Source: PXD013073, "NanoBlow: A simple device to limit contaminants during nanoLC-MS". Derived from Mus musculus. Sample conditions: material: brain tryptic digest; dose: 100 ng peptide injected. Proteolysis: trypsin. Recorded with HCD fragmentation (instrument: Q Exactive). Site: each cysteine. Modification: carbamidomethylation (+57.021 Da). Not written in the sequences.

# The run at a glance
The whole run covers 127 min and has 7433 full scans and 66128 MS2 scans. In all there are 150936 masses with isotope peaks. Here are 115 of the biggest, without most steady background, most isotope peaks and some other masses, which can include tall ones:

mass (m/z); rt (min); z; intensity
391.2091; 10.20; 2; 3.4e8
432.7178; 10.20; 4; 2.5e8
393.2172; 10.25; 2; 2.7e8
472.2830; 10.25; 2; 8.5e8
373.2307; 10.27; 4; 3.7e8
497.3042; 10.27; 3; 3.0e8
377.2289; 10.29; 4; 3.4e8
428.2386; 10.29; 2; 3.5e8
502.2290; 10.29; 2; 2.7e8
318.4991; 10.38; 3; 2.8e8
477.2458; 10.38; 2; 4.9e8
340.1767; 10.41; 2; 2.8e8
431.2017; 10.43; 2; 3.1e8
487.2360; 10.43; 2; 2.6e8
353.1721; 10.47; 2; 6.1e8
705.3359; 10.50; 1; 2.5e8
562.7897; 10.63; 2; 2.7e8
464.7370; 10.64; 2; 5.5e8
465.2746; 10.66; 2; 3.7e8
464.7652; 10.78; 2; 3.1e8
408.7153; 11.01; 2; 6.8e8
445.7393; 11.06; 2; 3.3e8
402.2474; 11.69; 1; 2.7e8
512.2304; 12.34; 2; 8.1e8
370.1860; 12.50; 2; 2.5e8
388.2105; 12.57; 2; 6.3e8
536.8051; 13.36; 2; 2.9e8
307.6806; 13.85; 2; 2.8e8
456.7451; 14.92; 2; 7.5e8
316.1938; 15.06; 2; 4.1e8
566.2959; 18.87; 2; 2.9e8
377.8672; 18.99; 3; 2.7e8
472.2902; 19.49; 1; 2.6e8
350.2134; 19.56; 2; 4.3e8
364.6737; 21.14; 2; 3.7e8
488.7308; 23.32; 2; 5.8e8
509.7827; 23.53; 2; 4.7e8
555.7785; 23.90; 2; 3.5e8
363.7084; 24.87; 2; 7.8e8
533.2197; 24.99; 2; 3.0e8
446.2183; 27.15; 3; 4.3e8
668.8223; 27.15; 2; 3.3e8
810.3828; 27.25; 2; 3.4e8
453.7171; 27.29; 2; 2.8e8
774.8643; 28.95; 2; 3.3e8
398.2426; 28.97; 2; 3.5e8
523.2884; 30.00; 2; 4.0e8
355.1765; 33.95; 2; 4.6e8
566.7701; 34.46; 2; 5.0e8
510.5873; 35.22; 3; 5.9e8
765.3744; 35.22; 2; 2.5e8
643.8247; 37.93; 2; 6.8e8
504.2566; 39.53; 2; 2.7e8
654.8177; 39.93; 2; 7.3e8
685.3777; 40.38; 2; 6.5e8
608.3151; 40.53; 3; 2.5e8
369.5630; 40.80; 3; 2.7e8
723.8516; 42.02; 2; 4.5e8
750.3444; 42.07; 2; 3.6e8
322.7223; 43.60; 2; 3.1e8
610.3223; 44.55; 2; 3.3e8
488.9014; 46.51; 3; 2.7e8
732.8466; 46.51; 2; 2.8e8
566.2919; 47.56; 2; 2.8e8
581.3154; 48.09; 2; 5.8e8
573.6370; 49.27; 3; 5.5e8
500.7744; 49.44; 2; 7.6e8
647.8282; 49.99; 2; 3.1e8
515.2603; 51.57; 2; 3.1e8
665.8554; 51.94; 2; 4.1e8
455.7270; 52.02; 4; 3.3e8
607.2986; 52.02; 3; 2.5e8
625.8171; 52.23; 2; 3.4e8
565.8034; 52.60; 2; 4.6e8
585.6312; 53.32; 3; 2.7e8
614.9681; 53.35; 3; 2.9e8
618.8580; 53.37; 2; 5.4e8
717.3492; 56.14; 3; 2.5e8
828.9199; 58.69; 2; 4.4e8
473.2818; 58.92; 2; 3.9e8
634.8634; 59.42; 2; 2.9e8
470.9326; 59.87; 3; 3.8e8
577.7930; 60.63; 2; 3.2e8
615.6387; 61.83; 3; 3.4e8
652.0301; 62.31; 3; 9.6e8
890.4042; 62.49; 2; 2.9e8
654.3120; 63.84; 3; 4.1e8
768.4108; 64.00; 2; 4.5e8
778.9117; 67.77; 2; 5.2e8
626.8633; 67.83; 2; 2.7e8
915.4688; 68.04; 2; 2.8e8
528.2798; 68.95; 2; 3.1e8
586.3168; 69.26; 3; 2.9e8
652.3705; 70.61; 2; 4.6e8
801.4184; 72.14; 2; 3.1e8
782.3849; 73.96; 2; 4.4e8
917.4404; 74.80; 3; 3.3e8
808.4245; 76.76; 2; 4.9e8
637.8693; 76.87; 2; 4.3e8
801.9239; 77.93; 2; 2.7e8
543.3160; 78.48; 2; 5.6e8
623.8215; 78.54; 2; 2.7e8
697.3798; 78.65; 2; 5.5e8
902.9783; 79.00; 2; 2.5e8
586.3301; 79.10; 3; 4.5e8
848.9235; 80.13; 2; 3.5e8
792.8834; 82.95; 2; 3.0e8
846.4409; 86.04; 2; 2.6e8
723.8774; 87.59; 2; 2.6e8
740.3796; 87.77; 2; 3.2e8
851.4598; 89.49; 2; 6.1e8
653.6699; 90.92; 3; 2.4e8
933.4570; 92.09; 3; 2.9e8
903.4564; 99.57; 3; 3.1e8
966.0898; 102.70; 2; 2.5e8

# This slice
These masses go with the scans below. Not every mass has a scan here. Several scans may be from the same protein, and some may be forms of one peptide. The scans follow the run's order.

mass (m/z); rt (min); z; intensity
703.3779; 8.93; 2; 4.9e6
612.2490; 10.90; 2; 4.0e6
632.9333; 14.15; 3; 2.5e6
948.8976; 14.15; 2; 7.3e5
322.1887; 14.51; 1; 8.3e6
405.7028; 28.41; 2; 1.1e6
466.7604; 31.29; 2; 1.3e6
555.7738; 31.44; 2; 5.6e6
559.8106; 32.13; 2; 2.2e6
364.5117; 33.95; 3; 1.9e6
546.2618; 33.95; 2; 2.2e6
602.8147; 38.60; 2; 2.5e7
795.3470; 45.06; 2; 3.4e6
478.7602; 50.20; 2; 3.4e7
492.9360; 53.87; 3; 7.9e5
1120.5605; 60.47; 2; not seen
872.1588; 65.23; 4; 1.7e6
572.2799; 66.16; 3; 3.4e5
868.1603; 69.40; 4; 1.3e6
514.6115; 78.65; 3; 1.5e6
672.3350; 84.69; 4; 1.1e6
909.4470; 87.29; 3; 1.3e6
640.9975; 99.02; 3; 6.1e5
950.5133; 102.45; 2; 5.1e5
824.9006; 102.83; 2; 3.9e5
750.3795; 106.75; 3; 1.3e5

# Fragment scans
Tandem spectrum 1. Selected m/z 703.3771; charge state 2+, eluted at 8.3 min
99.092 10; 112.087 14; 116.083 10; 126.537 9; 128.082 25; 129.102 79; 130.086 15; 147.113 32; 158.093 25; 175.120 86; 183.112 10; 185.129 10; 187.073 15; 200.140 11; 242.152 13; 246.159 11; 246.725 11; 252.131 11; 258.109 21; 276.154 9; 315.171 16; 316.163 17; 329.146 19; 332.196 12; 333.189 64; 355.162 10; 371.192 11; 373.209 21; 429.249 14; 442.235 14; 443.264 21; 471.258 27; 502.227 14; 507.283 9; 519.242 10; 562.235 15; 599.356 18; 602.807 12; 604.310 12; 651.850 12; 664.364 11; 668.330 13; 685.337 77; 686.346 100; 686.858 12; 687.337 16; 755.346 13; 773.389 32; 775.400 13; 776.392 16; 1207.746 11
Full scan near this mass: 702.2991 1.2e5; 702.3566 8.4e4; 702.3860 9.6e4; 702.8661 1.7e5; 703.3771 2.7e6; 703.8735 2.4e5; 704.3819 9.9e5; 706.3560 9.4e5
Top candidate: no reliable match

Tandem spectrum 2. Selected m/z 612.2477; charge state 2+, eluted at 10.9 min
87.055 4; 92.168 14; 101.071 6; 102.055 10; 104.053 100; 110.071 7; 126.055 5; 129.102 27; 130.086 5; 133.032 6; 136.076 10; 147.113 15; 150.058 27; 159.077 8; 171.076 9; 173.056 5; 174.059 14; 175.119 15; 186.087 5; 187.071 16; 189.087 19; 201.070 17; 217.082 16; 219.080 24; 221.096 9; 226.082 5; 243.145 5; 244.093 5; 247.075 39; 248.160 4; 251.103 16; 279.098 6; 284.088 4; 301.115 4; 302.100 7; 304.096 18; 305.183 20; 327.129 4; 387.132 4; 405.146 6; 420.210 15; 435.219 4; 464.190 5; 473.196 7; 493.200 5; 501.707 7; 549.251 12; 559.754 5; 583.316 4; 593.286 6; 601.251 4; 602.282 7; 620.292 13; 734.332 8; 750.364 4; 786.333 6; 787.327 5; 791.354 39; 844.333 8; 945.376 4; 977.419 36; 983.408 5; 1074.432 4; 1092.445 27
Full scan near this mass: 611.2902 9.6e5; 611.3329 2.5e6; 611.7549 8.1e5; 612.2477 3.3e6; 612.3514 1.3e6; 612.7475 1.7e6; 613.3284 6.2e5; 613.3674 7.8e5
Top candidate: MDGEGNAEDGTK
Certainty: secure
Peak labels:
87.055,immonium N
102.055,immonium E
104.053,immonium M
129.102,y1-18
130.086,y1-17
147.113,y1
159.077,internal GT
173.056,internal DG
186.087,internal NA
187.071,internal GE
219.080,a2
226.082,internal GEG-18
244.093,internal GEG
247.075,b2
248.160,y2
284.088,internal DGE-18
301.115,internal EGN
302.100,internal DGE
304.096,b3
305.183,y3
420.210,y4
549.251,y5
602.282,y6-18
620.292,y6
734.332,y7
791.354,y8
977.419,y10
1074.432,y11-18
1092.445,y11

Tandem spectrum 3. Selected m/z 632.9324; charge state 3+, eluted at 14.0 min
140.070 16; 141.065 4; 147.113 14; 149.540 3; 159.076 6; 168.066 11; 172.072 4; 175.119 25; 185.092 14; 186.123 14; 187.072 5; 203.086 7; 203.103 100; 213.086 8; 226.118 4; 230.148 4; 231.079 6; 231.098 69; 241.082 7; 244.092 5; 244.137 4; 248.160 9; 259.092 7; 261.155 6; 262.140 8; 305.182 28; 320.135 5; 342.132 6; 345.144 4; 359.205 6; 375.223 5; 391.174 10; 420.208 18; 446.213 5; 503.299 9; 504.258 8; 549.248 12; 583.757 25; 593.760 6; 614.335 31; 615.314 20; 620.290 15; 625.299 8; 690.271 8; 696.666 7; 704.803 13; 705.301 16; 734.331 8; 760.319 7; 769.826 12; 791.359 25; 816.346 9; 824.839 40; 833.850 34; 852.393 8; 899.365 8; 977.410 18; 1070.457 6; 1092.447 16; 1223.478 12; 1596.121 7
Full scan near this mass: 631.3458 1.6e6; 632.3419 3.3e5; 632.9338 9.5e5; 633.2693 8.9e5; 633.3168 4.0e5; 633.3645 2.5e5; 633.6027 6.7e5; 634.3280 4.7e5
Relative to scan 2, this peptide measures about 673.29 Da heavier. Shared peaks include that scan's y3, y4, y5, y6, y7, y8, y10 and y11.
Top candidate: TEEEGKMDGEGNAEDGTK
Certainty: secure
Peak labels:
141.065,internal GT-18
147.113,y1
159.076,internal GT
172.072,internal GN
186.123,internal GK
187.072,internal EG
203.103,a2
213.086,b2-18
230.148,y2-18
231.098,b2
241.082,internal EE-18
244.092,internal GEG
248.160,y2
259.092,internal EE
305.182,y3
342.132,b3-18
420.208,y4
549.248,y5
620.290,y6
704.803,y14^2
705.301,y14^2 13C
734.331,y7
760.319,y15-18^2
791.359,y8
824.839,y16-18^2
833.850,y16^2
977.410,y10
1092.447,y11
1223.478,y12

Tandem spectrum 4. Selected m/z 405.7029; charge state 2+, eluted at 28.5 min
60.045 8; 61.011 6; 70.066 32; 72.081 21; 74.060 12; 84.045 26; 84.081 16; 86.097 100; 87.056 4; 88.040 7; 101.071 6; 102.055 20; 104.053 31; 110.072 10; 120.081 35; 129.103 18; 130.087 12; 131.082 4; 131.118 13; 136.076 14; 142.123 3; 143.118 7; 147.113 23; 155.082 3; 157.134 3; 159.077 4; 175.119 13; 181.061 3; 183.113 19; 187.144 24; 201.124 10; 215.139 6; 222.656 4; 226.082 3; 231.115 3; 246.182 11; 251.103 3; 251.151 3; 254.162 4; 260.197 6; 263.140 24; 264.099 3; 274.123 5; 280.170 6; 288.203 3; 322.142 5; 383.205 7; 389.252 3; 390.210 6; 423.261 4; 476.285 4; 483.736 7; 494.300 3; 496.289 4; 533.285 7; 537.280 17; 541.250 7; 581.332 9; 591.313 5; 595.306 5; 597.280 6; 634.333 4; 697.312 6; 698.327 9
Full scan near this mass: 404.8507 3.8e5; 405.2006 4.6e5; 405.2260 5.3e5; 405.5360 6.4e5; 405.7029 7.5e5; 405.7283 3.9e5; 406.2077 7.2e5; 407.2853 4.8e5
Top candidate: LCFSGAR
Certainty: probable
Not ruled out: LCGASFR, outside chance
The fragments do not clearly separate these candidates.
Peak labels (first sequence):
60.045,immonium S
86.097,immonium L/I
120.081,immonium F
175.119,y1
274.123,b2
390.210,y4
537.280,y5
697.312,y6

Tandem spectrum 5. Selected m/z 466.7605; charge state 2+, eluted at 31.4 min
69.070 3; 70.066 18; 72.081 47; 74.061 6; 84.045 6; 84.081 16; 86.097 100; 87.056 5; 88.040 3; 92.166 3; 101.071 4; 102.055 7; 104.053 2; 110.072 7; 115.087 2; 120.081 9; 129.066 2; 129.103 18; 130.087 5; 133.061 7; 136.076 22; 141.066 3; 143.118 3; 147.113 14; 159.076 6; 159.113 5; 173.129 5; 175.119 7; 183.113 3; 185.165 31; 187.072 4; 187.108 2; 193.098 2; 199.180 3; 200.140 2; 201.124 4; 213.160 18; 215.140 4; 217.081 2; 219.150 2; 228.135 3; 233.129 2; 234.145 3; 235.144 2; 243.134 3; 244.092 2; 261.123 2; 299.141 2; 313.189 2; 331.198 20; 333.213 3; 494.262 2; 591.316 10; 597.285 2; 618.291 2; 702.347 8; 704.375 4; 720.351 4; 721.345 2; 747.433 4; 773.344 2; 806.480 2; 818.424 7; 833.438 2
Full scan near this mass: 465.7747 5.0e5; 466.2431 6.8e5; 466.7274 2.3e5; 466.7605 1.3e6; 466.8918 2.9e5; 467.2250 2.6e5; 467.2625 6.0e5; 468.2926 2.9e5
Top candidate: VLEPYPSK
Certainty: secure
Peak labels:
70.066,immonium P
72.081,immonium V
84.045,immonium E-18
84.081,immonium K-17
86.097,immonium L/I
102.055,immonium E
129.103,y1-18
130.087,y1-17
136.076,immonium Y
147.113,y1
185.165,a2
213.160,b2
215.140,internal LE-28
233.129,internal PY-28
234.145,y2
243.134,internal LE
261.123,internal PY
313.189,y3-18
331.198,y3
494.262,y4
591.316,y5
702.347,y6-18
720.351,y6
833.438,y7

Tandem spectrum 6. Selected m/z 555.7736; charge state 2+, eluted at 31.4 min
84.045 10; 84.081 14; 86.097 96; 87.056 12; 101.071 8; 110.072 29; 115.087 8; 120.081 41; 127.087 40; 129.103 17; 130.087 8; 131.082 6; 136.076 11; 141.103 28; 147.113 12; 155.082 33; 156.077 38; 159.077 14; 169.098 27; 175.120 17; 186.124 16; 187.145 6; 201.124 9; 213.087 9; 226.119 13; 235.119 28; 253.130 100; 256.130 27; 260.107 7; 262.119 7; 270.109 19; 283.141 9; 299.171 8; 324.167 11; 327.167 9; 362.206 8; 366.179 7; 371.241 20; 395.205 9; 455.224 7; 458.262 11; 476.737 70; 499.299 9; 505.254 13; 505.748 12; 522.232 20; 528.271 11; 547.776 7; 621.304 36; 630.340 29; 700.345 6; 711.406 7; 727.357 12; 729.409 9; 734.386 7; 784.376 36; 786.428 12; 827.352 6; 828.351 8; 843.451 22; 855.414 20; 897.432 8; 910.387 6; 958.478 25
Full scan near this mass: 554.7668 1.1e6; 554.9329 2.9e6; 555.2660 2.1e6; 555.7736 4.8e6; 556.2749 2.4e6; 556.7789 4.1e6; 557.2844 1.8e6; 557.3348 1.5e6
Top candidate: TGPAGGFQAAPH
Certainty: secure
Peak labels:
84.045,immonium Q-17
101.071,immonium Q
110.072,immonium H
120.081,immonium F
131.082,a2
156.077,y1
159.077,b2
226.119,internal GPA
235.119,y2-18
253.130,y2
256.130,b3
262.119,internal GGF
283.141,internal GPAG
299.171,a4
324.167,y3
327.167,b4
366.179,b5-18
395.205,y4
476.737,y10^2
727.357,y7
784.376,y8
855.414,y9

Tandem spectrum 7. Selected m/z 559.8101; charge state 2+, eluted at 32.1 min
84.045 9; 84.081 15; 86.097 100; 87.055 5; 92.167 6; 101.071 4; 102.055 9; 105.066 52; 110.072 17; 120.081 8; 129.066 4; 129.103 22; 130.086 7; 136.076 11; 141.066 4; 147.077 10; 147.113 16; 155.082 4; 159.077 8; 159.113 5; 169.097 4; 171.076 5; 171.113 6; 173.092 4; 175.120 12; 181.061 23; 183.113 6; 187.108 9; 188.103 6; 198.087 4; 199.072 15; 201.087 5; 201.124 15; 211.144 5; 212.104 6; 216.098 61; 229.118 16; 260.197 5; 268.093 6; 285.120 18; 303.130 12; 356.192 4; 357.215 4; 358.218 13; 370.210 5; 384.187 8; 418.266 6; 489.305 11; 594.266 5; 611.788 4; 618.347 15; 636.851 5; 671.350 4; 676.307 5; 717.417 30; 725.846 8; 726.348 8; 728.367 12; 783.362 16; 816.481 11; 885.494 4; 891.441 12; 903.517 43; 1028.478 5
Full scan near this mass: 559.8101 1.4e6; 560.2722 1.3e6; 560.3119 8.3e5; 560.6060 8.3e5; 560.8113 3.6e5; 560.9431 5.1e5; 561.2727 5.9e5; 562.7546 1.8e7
Top candidate: SQSVVEAGTLK
Certainty: secure
Peak labels:
84.045,immonium E-18
84.081,immonium K-17
86.097,immonium L/I
101.071,immonium Q
102.055,immonium E
129.066,internal AG
129.103,y1-18
130.086,y1-17
141.066,internal GT-18
147.113,y1
159.077,internal GT
159.113,internal SV-28
169.097,internal SV-18
173.092,internal EA-28
187.108,internal SV
188.103,a2
198.087,b2-18
199.072,b2-17
201.087,internal EA
201.124,internal VE-28
216.098,b2
229.118,internal VE
260.197,y2
285.120,b3-18
303.130,b3
384.187,b4-18
418.266,y4
489.305,y5
618.347,y6
717.417,y7
816.481,y8
903.517,y9

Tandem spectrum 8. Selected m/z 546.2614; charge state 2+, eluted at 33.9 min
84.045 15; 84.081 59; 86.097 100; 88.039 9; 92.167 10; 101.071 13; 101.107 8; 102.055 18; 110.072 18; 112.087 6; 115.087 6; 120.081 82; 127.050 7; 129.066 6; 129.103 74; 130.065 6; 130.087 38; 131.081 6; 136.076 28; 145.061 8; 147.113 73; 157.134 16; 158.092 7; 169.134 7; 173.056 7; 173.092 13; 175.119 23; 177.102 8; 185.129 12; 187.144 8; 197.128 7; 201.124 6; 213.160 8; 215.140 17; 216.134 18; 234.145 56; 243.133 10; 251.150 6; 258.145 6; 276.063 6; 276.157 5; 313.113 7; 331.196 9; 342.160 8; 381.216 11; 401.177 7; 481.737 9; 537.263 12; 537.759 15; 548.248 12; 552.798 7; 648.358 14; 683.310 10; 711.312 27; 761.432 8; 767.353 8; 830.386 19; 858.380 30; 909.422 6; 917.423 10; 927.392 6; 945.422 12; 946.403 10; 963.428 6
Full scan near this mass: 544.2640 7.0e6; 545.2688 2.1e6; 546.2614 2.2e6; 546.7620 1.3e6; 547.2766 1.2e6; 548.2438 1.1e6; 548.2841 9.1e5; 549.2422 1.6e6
Top candidate: ERDFYFSK
Certainty: secure
Peak labels:
84.045,immonium E-18
84.081,immonium K-17
88.039,immonium D
101.107,immonium K
102.055,a1
112.087,immonium R-17
120.081,immonium F
129.103,y1-18
130.087,y1-17
136.076,immonium Y
147.113,y1
216.134,y2-18
234.145,y2
381.216,y3
401.177,b3
481.737,y7^2
537.263,precursor-18^2
537.759,precursor-18^2 13C
548.248,b4
711.312,b5
830.386,a6
858.380,b6

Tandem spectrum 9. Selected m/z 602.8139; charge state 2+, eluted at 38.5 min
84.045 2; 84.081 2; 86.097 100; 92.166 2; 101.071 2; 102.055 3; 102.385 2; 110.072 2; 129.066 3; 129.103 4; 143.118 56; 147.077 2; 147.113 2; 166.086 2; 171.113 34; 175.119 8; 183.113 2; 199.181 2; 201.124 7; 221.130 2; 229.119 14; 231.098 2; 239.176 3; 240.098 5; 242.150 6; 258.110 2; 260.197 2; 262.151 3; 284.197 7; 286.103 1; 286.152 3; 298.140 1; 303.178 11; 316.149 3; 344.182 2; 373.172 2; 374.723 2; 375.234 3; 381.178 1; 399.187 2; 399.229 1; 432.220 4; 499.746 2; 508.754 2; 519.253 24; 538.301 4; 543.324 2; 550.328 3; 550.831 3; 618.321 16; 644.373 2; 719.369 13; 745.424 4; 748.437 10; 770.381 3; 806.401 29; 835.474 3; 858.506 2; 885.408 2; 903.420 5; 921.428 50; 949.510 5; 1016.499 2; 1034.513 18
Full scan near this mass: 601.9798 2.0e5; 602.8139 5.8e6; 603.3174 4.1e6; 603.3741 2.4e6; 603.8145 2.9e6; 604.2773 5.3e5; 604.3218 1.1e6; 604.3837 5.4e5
Top candidate: GIIDSTVSEQR
Certainty: secure
Peak labels:
84.045,immonium E-18
86.097,immonium L/I
101.071,immonium Q
102.055,immonium E
143.118,a2
171.113,b2
175.119,y1
183.113,internal TV-18
201.124,internal TV
229.119,internal ID
284.197,b3
286.152,y2-17
298.140,internal IDS-18
303.178,y2
316.149,internal IDS
399.229,b4
432.220,y3
508.754,y9-18^2
519.253,y4
618.321,y5
719.369,y6
806.401,y7
903.420,y8-18
921.428,y8
1016.499,y9-18
1034.513,y9
Looks chimeric with: EQNSPIYISR/2 at m/z 603.81, with b2 258.110, y2 262.151, y3 375.234, y4 538.301, y6 748.437, y7 835.474, y8 949.510

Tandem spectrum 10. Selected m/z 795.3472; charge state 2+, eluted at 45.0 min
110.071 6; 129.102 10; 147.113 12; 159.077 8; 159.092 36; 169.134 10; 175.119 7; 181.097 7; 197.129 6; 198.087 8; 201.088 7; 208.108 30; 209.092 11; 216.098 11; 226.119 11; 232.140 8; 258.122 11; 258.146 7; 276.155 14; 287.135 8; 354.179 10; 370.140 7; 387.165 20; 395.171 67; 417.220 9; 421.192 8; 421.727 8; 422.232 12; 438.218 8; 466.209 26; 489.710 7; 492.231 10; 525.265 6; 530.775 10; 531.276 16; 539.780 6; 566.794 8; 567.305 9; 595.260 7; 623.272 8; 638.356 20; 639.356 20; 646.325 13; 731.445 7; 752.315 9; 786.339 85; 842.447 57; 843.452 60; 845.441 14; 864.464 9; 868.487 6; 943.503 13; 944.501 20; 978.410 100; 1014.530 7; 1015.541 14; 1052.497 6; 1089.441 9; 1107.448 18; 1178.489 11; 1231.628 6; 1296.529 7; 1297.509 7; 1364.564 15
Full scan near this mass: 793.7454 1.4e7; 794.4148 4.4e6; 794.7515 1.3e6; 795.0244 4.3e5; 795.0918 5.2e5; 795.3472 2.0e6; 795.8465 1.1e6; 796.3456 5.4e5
Top candidate: QPWAEPEEMSEEK
Certainty: secure
Peak labels:
129.102,y1-18
147.113,y1
159.092,immonium W
201.088,internal AE
208.108,b2-18
209.092,b2-17
226.119,b2
258.122,internal WA
258.146,y2-18
276.155,y2
387.165,internal WAE
395.171,b3-17
466.209,b4-17
489.710,y8^2
492.231,y4
623.272,y5
752.315,y6
786.339,precursor-18^2
978.410,y8
1089.441,y9-18
1107.448,y9
1178.489,y10
1296.529,b11-18
1297.509,b11-17
1364.564,y11

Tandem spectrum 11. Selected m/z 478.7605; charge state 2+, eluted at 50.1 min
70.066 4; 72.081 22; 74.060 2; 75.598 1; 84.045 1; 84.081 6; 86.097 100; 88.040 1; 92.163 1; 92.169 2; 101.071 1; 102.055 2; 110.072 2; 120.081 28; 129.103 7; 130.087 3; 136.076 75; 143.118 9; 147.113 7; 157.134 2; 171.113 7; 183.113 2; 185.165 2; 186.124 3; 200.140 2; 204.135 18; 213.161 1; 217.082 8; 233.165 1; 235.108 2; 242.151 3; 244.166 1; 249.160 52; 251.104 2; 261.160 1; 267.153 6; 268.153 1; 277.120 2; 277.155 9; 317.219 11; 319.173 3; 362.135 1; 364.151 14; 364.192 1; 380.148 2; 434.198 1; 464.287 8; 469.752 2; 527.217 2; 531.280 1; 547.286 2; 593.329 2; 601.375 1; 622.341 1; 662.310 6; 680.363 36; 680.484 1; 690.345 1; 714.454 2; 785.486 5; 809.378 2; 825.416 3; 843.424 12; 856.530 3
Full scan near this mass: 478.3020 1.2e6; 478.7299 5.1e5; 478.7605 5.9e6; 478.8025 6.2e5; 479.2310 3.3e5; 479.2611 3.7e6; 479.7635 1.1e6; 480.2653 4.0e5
Top candidate: LYSEFLGK
Certainty: secure
Peak labels:
84.045,immonium E-18
84.081,immonium K-17
86.097,immonium L/I
102.055,immonium E
120.081,immonium F
129.103,y1-18
130.087,y1-17
136.076,immonium Y
143.118,internal LG-28
147.113,y1
171.113,internal LG
186.124,y2-18
204.135,y2
217.082,internal SE
233.165,internal FL-28
249.160,a2
251.104,internal YS
261.160,internal FL
277.120,internal EF
277.155,b2
317.219,y3
362.135,internal YSE-18
364.151,internal SEF
380.148,internal YSE
464.287,y4
469.752,precursor-18^2
527.217,internal YSEF
593.329,y5
680.363,y6
825.416,y7-18
843.424,y7

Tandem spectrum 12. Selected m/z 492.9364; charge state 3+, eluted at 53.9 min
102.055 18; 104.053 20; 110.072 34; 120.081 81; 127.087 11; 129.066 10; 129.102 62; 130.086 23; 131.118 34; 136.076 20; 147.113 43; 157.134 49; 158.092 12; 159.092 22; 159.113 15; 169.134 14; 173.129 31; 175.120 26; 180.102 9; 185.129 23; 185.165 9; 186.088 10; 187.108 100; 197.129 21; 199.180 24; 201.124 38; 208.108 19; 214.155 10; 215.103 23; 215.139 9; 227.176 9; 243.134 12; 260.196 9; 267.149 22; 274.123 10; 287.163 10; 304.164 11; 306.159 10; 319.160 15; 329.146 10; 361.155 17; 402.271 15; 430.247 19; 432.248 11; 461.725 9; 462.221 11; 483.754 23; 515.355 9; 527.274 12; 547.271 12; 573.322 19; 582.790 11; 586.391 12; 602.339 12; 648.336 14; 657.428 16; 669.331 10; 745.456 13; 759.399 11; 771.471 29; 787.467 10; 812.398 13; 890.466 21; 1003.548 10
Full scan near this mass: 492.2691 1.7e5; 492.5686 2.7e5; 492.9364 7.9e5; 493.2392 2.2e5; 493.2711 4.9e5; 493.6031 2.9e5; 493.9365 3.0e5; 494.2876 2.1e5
Top candidate: LCSLLSGSTKPWK
Certainty: probable
Peak labels:
129.102,y1-18
130.086,y1-17
147.113,y1
159.092,immonium W
274.123,b2
361.155,b3
430.247,y3
602.339,y11^2
890.466,y8
1003.548,y9

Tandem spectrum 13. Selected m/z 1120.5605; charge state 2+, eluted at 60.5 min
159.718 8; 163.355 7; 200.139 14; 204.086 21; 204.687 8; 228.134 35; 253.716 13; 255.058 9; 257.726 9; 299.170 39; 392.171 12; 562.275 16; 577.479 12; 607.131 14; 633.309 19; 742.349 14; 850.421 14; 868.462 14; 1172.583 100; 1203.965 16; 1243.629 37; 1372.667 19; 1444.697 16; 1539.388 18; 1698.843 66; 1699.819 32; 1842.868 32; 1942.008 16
Top candidate: NLAVGSPSAAEAPGSAQVAGLCGR
Certainty: probable
Peak labels:
200.139,a2
228.134,b2
299.170,b3
392.171,y3
562.275,y5
633.309,y6
868.462,b10
1172.583,y12
1243.629,y13
1372.667,y14
1698.843,y18
1842.868,y20

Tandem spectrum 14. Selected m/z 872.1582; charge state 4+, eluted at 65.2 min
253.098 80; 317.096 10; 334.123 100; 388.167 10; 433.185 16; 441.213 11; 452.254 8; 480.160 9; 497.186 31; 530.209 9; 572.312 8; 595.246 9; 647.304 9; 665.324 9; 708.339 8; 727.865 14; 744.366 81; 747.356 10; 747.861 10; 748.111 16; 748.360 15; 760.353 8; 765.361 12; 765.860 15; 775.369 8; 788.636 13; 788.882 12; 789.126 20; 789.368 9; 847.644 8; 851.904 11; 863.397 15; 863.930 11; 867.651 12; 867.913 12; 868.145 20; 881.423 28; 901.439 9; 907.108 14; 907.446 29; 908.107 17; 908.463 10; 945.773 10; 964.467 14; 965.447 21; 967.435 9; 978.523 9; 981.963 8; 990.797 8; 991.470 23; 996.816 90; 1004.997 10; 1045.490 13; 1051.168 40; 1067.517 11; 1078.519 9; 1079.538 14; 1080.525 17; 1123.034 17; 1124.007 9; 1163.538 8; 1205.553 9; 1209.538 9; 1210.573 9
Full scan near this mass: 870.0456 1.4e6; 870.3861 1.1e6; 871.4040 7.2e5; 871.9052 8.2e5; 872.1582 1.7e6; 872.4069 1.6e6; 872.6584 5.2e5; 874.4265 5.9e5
Top candidate: WM[Oxidation]YPGDGPLQSNDKEQLQAGWSVHPGAQTDR picked at isotope +1
Certainty: outside chance
Not ruled out: WM[Oxidation]YPGDGPLQSNDKEQLQ[Deamidated]AGWSVHPGAQTDR, outside chance; WM[Oxidation]YPGDGPLQSNDKEQ[Deamidated]LQAGWSVHPGAQTDR, outside chance; WM[Oxidation]YPGDGPLQSN[Deamidated]DKEQLQAGWSVHPGAQTDR, outside chance
Peak labels (first sequence):
334.123,b2
433.185,b3-64
441.213,y8^2
497.186,b3
647.304,y6
708.339,y19^3
744.366,y7
747.861,y28^4
748.111,y28^4 13C
748.360,y28^4 13C2
775.369,y21^3
863.397,y8-18
867.651,precursor-17^4
881.423,y8
907.108,y25^3
907.446,y25^3 13C
964.467,y27^3
996.816,y28^3
1051.168,y29^3
1067.517,y10
1209.538,b21^2

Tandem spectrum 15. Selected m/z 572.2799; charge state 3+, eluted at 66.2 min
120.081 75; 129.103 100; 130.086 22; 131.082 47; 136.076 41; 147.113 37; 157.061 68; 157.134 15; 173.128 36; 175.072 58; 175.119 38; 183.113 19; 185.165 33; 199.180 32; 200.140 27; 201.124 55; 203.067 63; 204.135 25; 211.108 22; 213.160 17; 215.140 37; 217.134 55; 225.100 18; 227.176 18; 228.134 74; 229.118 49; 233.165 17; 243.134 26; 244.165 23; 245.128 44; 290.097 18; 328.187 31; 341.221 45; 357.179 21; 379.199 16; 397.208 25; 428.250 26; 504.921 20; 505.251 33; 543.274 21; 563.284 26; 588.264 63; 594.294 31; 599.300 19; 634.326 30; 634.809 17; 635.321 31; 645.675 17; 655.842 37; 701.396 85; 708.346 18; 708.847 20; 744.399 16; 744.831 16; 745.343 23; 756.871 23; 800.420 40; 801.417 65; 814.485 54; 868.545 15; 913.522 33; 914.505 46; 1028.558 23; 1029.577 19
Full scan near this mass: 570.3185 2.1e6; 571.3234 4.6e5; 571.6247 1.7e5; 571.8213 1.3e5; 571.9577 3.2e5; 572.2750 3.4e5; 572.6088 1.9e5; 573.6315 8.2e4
Top candidate: SDPFLEFYKPGDDGK
Certainty: probable
Peak labels:
120.081,immonium F
129.103,y1-18
130.086,y1-17
136.076,immonium Y
147.113,y1
175.072,a2
203.067,b2
204.135,y2
504.921,y13^3
505.251,y13^3 13C
588.264,y6
634.809,y11^2
708.346,y12^2
708.847,y12^2 13C
756.871,y13^2

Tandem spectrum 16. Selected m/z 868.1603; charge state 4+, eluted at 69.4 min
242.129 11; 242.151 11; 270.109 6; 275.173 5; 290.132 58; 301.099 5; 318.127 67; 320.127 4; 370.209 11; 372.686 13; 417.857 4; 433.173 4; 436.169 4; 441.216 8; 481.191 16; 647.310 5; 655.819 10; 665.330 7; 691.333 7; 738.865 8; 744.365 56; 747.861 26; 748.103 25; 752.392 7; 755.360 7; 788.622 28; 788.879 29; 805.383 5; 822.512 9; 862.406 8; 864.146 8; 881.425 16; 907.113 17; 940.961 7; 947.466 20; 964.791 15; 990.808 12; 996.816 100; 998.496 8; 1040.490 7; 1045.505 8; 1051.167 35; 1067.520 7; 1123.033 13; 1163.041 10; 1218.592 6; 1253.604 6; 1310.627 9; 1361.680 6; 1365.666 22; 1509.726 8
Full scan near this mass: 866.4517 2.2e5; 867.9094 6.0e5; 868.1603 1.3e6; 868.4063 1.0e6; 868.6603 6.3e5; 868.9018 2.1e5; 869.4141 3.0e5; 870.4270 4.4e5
Top candidate: WMYPGDGPLQSNDKEQLQAGWSVHPGAQTDR picked at isotope +1
Certainty: uncertain
Not ruled out: WMYPGDGPLQSN[Deamidated]DKEQLQAGWSVHPGAQTDR, outside chance; WMYPGDGPLQSNDKEQ[Deamidated]LQAGWSVHPGAQTDR, outside chance
Peak labels (first sequence):
242.151,internal LQ
270.109,internal PGD
290.132,a2
318.127,b2
370.209,internal QLQ
372.686,y7^2
433.173,internal YPGD
441.216,y8^2
481.191,b3
647.310,y6
655.819,y12^2
691.333,y13^2
744.365,y7
747.861,y28^4
755.360,y14^2
788.622,y29^4
788.879,y29^4 13C
881.425,y8
907.113,y25^3
996.816,y28^3
1051.167,y29^3
1067.520,y10
1253.604,y11
1310.627,y12
1509.726,y14

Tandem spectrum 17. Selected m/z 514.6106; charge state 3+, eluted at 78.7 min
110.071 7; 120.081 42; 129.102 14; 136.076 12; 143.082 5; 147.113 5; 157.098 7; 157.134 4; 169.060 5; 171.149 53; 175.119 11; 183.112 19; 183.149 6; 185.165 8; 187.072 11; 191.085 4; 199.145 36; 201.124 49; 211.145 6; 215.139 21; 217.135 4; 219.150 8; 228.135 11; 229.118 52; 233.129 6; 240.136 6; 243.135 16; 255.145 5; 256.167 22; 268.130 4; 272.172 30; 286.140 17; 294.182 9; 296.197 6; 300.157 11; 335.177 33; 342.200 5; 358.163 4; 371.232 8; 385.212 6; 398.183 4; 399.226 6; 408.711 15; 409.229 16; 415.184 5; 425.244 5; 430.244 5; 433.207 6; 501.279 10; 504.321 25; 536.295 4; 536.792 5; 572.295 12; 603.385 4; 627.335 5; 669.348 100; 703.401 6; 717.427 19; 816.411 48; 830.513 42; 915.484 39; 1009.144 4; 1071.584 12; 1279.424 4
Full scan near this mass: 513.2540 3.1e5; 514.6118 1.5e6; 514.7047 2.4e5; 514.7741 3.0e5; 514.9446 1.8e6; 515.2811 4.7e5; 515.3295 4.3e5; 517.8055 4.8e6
Top candidate: LDLEGVVFPYHPR
Certainty: secure
Peak labels:
110.071,immonium H
120.081,immonium F
129.102,internal GV-28
136.076,immonium Y
157.098,internal GV
169.060,internal EG-18
175.119,y1
187.072,internal EG
201.124,a2
215.139,internal LE-28
229.118,b2
243.135,internal LE
255.145,y2-17
256.167,internal GVV
268.130,internal EGV-18
272.172,y2
286.140,internal EGV
300.157,internal LEG
335.177,y5^2
342.200,b3
358.163,internal DLE
398.183,internal PYH
399.226,internal LEGV
408.711,y6^2
409.229,y3
415.184,internal DLEG
536.295,y9^2
536.792,y9^2 13C
572.295,y4
627.335,b6
669.348,y5
816.411,y6
915.484,y7
1071.584,y9
Looks chimeric with: VVINVPIFK/2 at m/z 514.83, with y1 147.113, b2 199.145, y2 294.182, y4 504.321, y5 603.385, y6 717.427, y7 830.513

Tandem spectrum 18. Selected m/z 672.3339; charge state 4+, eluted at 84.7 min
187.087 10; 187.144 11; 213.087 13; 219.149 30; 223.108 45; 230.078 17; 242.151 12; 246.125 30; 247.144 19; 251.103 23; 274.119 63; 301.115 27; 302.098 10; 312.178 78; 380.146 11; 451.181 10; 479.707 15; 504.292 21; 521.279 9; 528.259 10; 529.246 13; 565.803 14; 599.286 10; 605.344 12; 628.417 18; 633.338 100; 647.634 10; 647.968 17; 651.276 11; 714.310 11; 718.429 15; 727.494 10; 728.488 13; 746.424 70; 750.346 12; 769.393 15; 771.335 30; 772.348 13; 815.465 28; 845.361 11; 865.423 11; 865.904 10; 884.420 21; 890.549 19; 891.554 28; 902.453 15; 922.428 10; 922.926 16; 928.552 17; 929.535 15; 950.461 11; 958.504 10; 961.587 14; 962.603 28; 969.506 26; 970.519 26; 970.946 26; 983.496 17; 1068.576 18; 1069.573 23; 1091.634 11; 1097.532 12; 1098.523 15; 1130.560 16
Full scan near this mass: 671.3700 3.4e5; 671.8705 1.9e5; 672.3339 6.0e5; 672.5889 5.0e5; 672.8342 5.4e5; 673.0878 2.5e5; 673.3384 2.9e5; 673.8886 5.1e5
Top candidate: RFTVELPDCSLTHFVLGDATDHR
Certainty: secure
Peak labels:
312.178,y2
504.292,b4
528.259,y4
599.286,y5
605.344,a5
633.338,b5
647.634,y17^3
647.968,y17^3 13C
714.310,y6
718.429,a6
746.424,b6
771.335,y7
884.420,y8
922.428,y16^2
922.926,y16^2 13C
958.504,b8
970.946,y17^2
983.496,y9
1130.560,y10
Looks chimeric with: SYEAYVLNIIR/2 at m/z 670.87, with b2 251.103, b3 380.146, b4 451.181, y5 628.417, y7 890.549, y8 961.587

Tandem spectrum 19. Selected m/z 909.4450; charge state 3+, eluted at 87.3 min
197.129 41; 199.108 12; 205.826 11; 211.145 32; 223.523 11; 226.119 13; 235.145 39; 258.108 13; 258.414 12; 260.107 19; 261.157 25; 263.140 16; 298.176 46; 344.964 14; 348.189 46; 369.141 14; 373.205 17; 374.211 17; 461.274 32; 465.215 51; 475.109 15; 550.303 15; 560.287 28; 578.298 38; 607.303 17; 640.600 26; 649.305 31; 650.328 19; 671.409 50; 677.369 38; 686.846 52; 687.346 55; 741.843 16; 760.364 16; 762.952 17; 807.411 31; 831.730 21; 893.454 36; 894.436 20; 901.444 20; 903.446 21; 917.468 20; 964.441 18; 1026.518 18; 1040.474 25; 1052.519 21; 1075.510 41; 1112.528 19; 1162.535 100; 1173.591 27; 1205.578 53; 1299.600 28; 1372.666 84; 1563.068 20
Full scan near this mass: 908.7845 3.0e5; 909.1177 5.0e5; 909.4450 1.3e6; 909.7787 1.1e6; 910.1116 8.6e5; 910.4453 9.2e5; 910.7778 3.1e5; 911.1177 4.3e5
Top candidate: YVW[Oxidation]LVYEQEQPLSCDEPILSNK
Certainty: probable
Peak labels:
211.145,internal PL
226.119,internal QP
235.145,a2
258.108,internal EQ
261.157,y2
263.140,b2
298.176,internal PLS
348.189,y3
461.274,y4
465.215,b3
550.303,a4
560.287,b4-18
578.298,b4
671.409,y6
677.369,b5
686.846,y12^2
687.346,y12^2 13C
903.446,precursor-18^3
1075.510,y9
1162.535,y10

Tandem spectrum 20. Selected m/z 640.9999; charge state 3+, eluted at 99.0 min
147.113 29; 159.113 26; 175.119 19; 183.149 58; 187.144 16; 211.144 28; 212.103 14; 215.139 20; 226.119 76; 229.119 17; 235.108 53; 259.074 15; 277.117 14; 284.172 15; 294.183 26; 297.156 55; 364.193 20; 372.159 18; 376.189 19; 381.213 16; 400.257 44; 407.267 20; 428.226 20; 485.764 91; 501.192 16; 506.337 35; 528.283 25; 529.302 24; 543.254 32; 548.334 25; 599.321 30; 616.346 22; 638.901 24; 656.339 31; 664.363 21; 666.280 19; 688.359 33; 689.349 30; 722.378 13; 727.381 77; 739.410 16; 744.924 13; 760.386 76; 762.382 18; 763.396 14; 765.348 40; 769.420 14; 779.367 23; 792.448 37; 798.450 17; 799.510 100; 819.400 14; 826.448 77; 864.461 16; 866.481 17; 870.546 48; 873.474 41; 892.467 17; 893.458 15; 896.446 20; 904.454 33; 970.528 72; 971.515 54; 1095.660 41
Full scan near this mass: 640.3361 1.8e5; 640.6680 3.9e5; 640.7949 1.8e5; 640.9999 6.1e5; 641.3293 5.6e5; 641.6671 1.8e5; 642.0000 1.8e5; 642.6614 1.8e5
Top candidate: LGLDFPNLPYLIDGSHK with a sodium ion in place of a proton (+21.982 Da); the site is not settled
Certainty: uncertain
Peak labels:
147.113,y1
284.172,y2
428.226,y4
543.254,y5
656.339,y6
769.420,y7
779.367,b7
819.400,y14^2
904.454,y16^2

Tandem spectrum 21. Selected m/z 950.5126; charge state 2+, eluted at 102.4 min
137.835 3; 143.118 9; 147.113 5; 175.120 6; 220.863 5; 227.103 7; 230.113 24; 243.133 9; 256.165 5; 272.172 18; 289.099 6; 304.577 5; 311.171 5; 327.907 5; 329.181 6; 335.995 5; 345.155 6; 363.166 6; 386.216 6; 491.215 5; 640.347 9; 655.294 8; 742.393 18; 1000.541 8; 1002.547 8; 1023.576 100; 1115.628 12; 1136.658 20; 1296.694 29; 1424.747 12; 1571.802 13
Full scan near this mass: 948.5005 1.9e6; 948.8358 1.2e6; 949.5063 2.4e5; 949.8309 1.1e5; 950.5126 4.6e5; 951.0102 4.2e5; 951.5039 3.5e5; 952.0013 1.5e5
Top candidate: GIASFQCLPALGLWNPR
Certainty: probable
Peak labels:
143.118,a2
175.120,y1
272.172,y2
289.099,internal QC
311.171,b4-18
329.181,b4
345.155,internal SFQ-18
363.166,internal SFQ
386.216,y3
640.347,y11-17^2
742.393,y6
1023.576,y9
1136.658,y10
1296.694,y11
1424.747,y12
1571.802,y13

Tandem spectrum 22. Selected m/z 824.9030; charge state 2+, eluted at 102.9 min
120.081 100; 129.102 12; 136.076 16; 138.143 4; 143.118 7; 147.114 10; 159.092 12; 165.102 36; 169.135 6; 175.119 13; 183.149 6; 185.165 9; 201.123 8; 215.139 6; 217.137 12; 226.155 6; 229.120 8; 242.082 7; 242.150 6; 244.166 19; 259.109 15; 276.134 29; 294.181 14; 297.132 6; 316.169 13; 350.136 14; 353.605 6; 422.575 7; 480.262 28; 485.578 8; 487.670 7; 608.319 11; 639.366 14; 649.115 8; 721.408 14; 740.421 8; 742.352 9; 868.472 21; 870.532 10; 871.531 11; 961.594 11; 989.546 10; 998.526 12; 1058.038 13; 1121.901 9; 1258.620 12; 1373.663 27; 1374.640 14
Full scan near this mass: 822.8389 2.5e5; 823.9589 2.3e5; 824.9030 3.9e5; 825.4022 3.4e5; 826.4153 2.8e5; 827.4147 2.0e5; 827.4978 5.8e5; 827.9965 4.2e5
Top candidate: FQDNFEFIQWFK
Certainty: secure
Peak labels:
120.081,immonium F
129.102,y1-18
147.114,y1
159.092,immonium W
242.150,internal IQ
259.109,b2-17
276.134,b2
294.181,y2
480.262,y3
608.319,y4
721.408,y5
742.352,y11-18^2
868.472,y6
1258.620,y9
1373.663,y10

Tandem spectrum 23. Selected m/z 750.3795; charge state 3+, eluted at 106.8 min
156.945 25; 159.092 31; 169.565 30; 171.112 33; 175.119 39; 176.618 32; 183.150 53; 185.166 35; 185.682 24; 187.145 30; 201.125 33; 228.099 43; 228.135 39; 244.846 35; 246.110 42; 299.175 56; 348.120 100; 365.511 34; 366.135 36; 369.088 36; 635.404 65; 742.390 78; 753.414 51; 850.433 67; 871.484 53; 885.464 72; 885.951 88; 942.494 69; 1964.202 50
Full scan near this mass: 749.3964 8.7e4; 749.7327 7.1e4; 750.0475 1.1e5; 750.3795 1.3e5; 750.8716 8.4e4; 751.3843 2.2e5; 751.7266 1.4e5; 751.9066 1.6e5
Top candidate: DSYIASQ[Deamidated]GPLLHTIEDFWR
Certainty: probable
Peak labels:
159.092,immonium W
175.119,y1
348.120,b3-18
366.135,b3
742.390,y12^2
850.433,y14^2
885.951,y15^2
942.494,y16^2

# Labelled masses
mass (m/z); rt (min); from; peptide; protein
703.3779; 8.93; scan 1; unknown; -
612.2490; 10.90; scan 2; MDGEGNAEDGTK; Scn2b
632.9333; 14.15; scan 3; TEEEGKMDGEGNAEDGTK; Scn2b
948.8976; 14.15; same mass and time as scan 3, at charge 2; TEEEGKMDGEGNAEDGTK; Scn2b
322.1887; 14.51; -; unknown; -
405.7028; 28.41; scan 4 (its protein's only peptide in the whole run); LCFSGAR; Slc7a10 (rests on one peptide)
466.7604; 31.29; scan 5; VLEPYPSK; Lars1
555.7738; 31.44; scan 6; TGPAGGFQAAPH; Rph3a
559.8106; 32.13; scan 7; SQSVVEAGTLK; Clvs1
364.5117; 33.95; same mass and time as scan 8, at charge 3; ERDFYFSK; Mapre3
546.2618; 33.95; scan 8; ERDFYFSK; Mapre3
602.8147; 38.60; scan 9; GIIDSTVSEQR; Atp2b1
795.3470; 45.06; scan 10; QPWAEPEEMSEEK; Slc17a7
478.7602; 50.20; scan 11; LYSEFLGK; Gstm1 (or a close relative)
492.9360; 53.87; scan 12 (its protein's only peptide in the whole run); LCSLLSGSTKPWK; Sema4a (rests on one peptide)
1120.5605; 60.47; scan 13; NLAVGSPSAAEAPGSAQVAGLCGR; Aplp1
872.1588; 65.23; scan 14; WM[Oxidation]YPGDGPLQSNDKEQLQAGWSVHPGAQTDR picked at isotope +1 (only a guess); Rph3a, if the peptide is right
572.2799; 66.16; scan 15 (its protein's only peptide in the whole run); SDPFLEFYKPGDDGK; Cpne2 (rests on one peptide)
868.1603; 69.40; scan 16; WMYPGDGPLQSNDKEQLQAGWSVHPGAQTDR picked at isotope +1 (modification uncertain); Rph3a
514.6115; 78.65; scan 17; LDLEGVVFPYHPR; Hapln4
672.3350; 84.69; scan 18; RFTVELPDCSLTHFVLGDATDHR; Cmpk2
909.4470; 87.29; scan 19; YVW[Oxidation]LVYEQEQPLSCDEPILSNK; Pebp1
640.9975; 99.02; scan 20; LGLDFPNLPYLIDGSHK plus a sodium ion in place of a proton (+21.982 Da), site not determined (only a guess); Gstm1 (or a close relative), if the peptide is right
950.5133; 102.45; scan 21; GIASFQCLPALGLWNPR; Adgrl1
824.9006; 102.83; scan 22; FQDNFEFIQWFK; Mapre3
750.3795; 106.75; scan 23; DSYIASQ[Deamidated]GPLLHTIEDFWR; Ptpra

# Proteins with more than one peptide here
- Scans 2 and 3: 2 peptides of Sodium channel regulatory subunit beta-2 (Scn2b, Q56A07). These scans cover residues 198-215 of its 215 residues.
- Scans 6 and 16: 2 peptides of Rabphilin-3A (Rph3a, P47708). These scans cover residues 9-39 and 334-345 of its 681 residues. Scan 14 may belong here too.
- Scans 8 and 22: 2 peptides of Microtubule-associated protein RP/EB family member 3 (Mapre3, Q6PER3). These scans cover residues 101-112 and 222-229 of its 281 residues.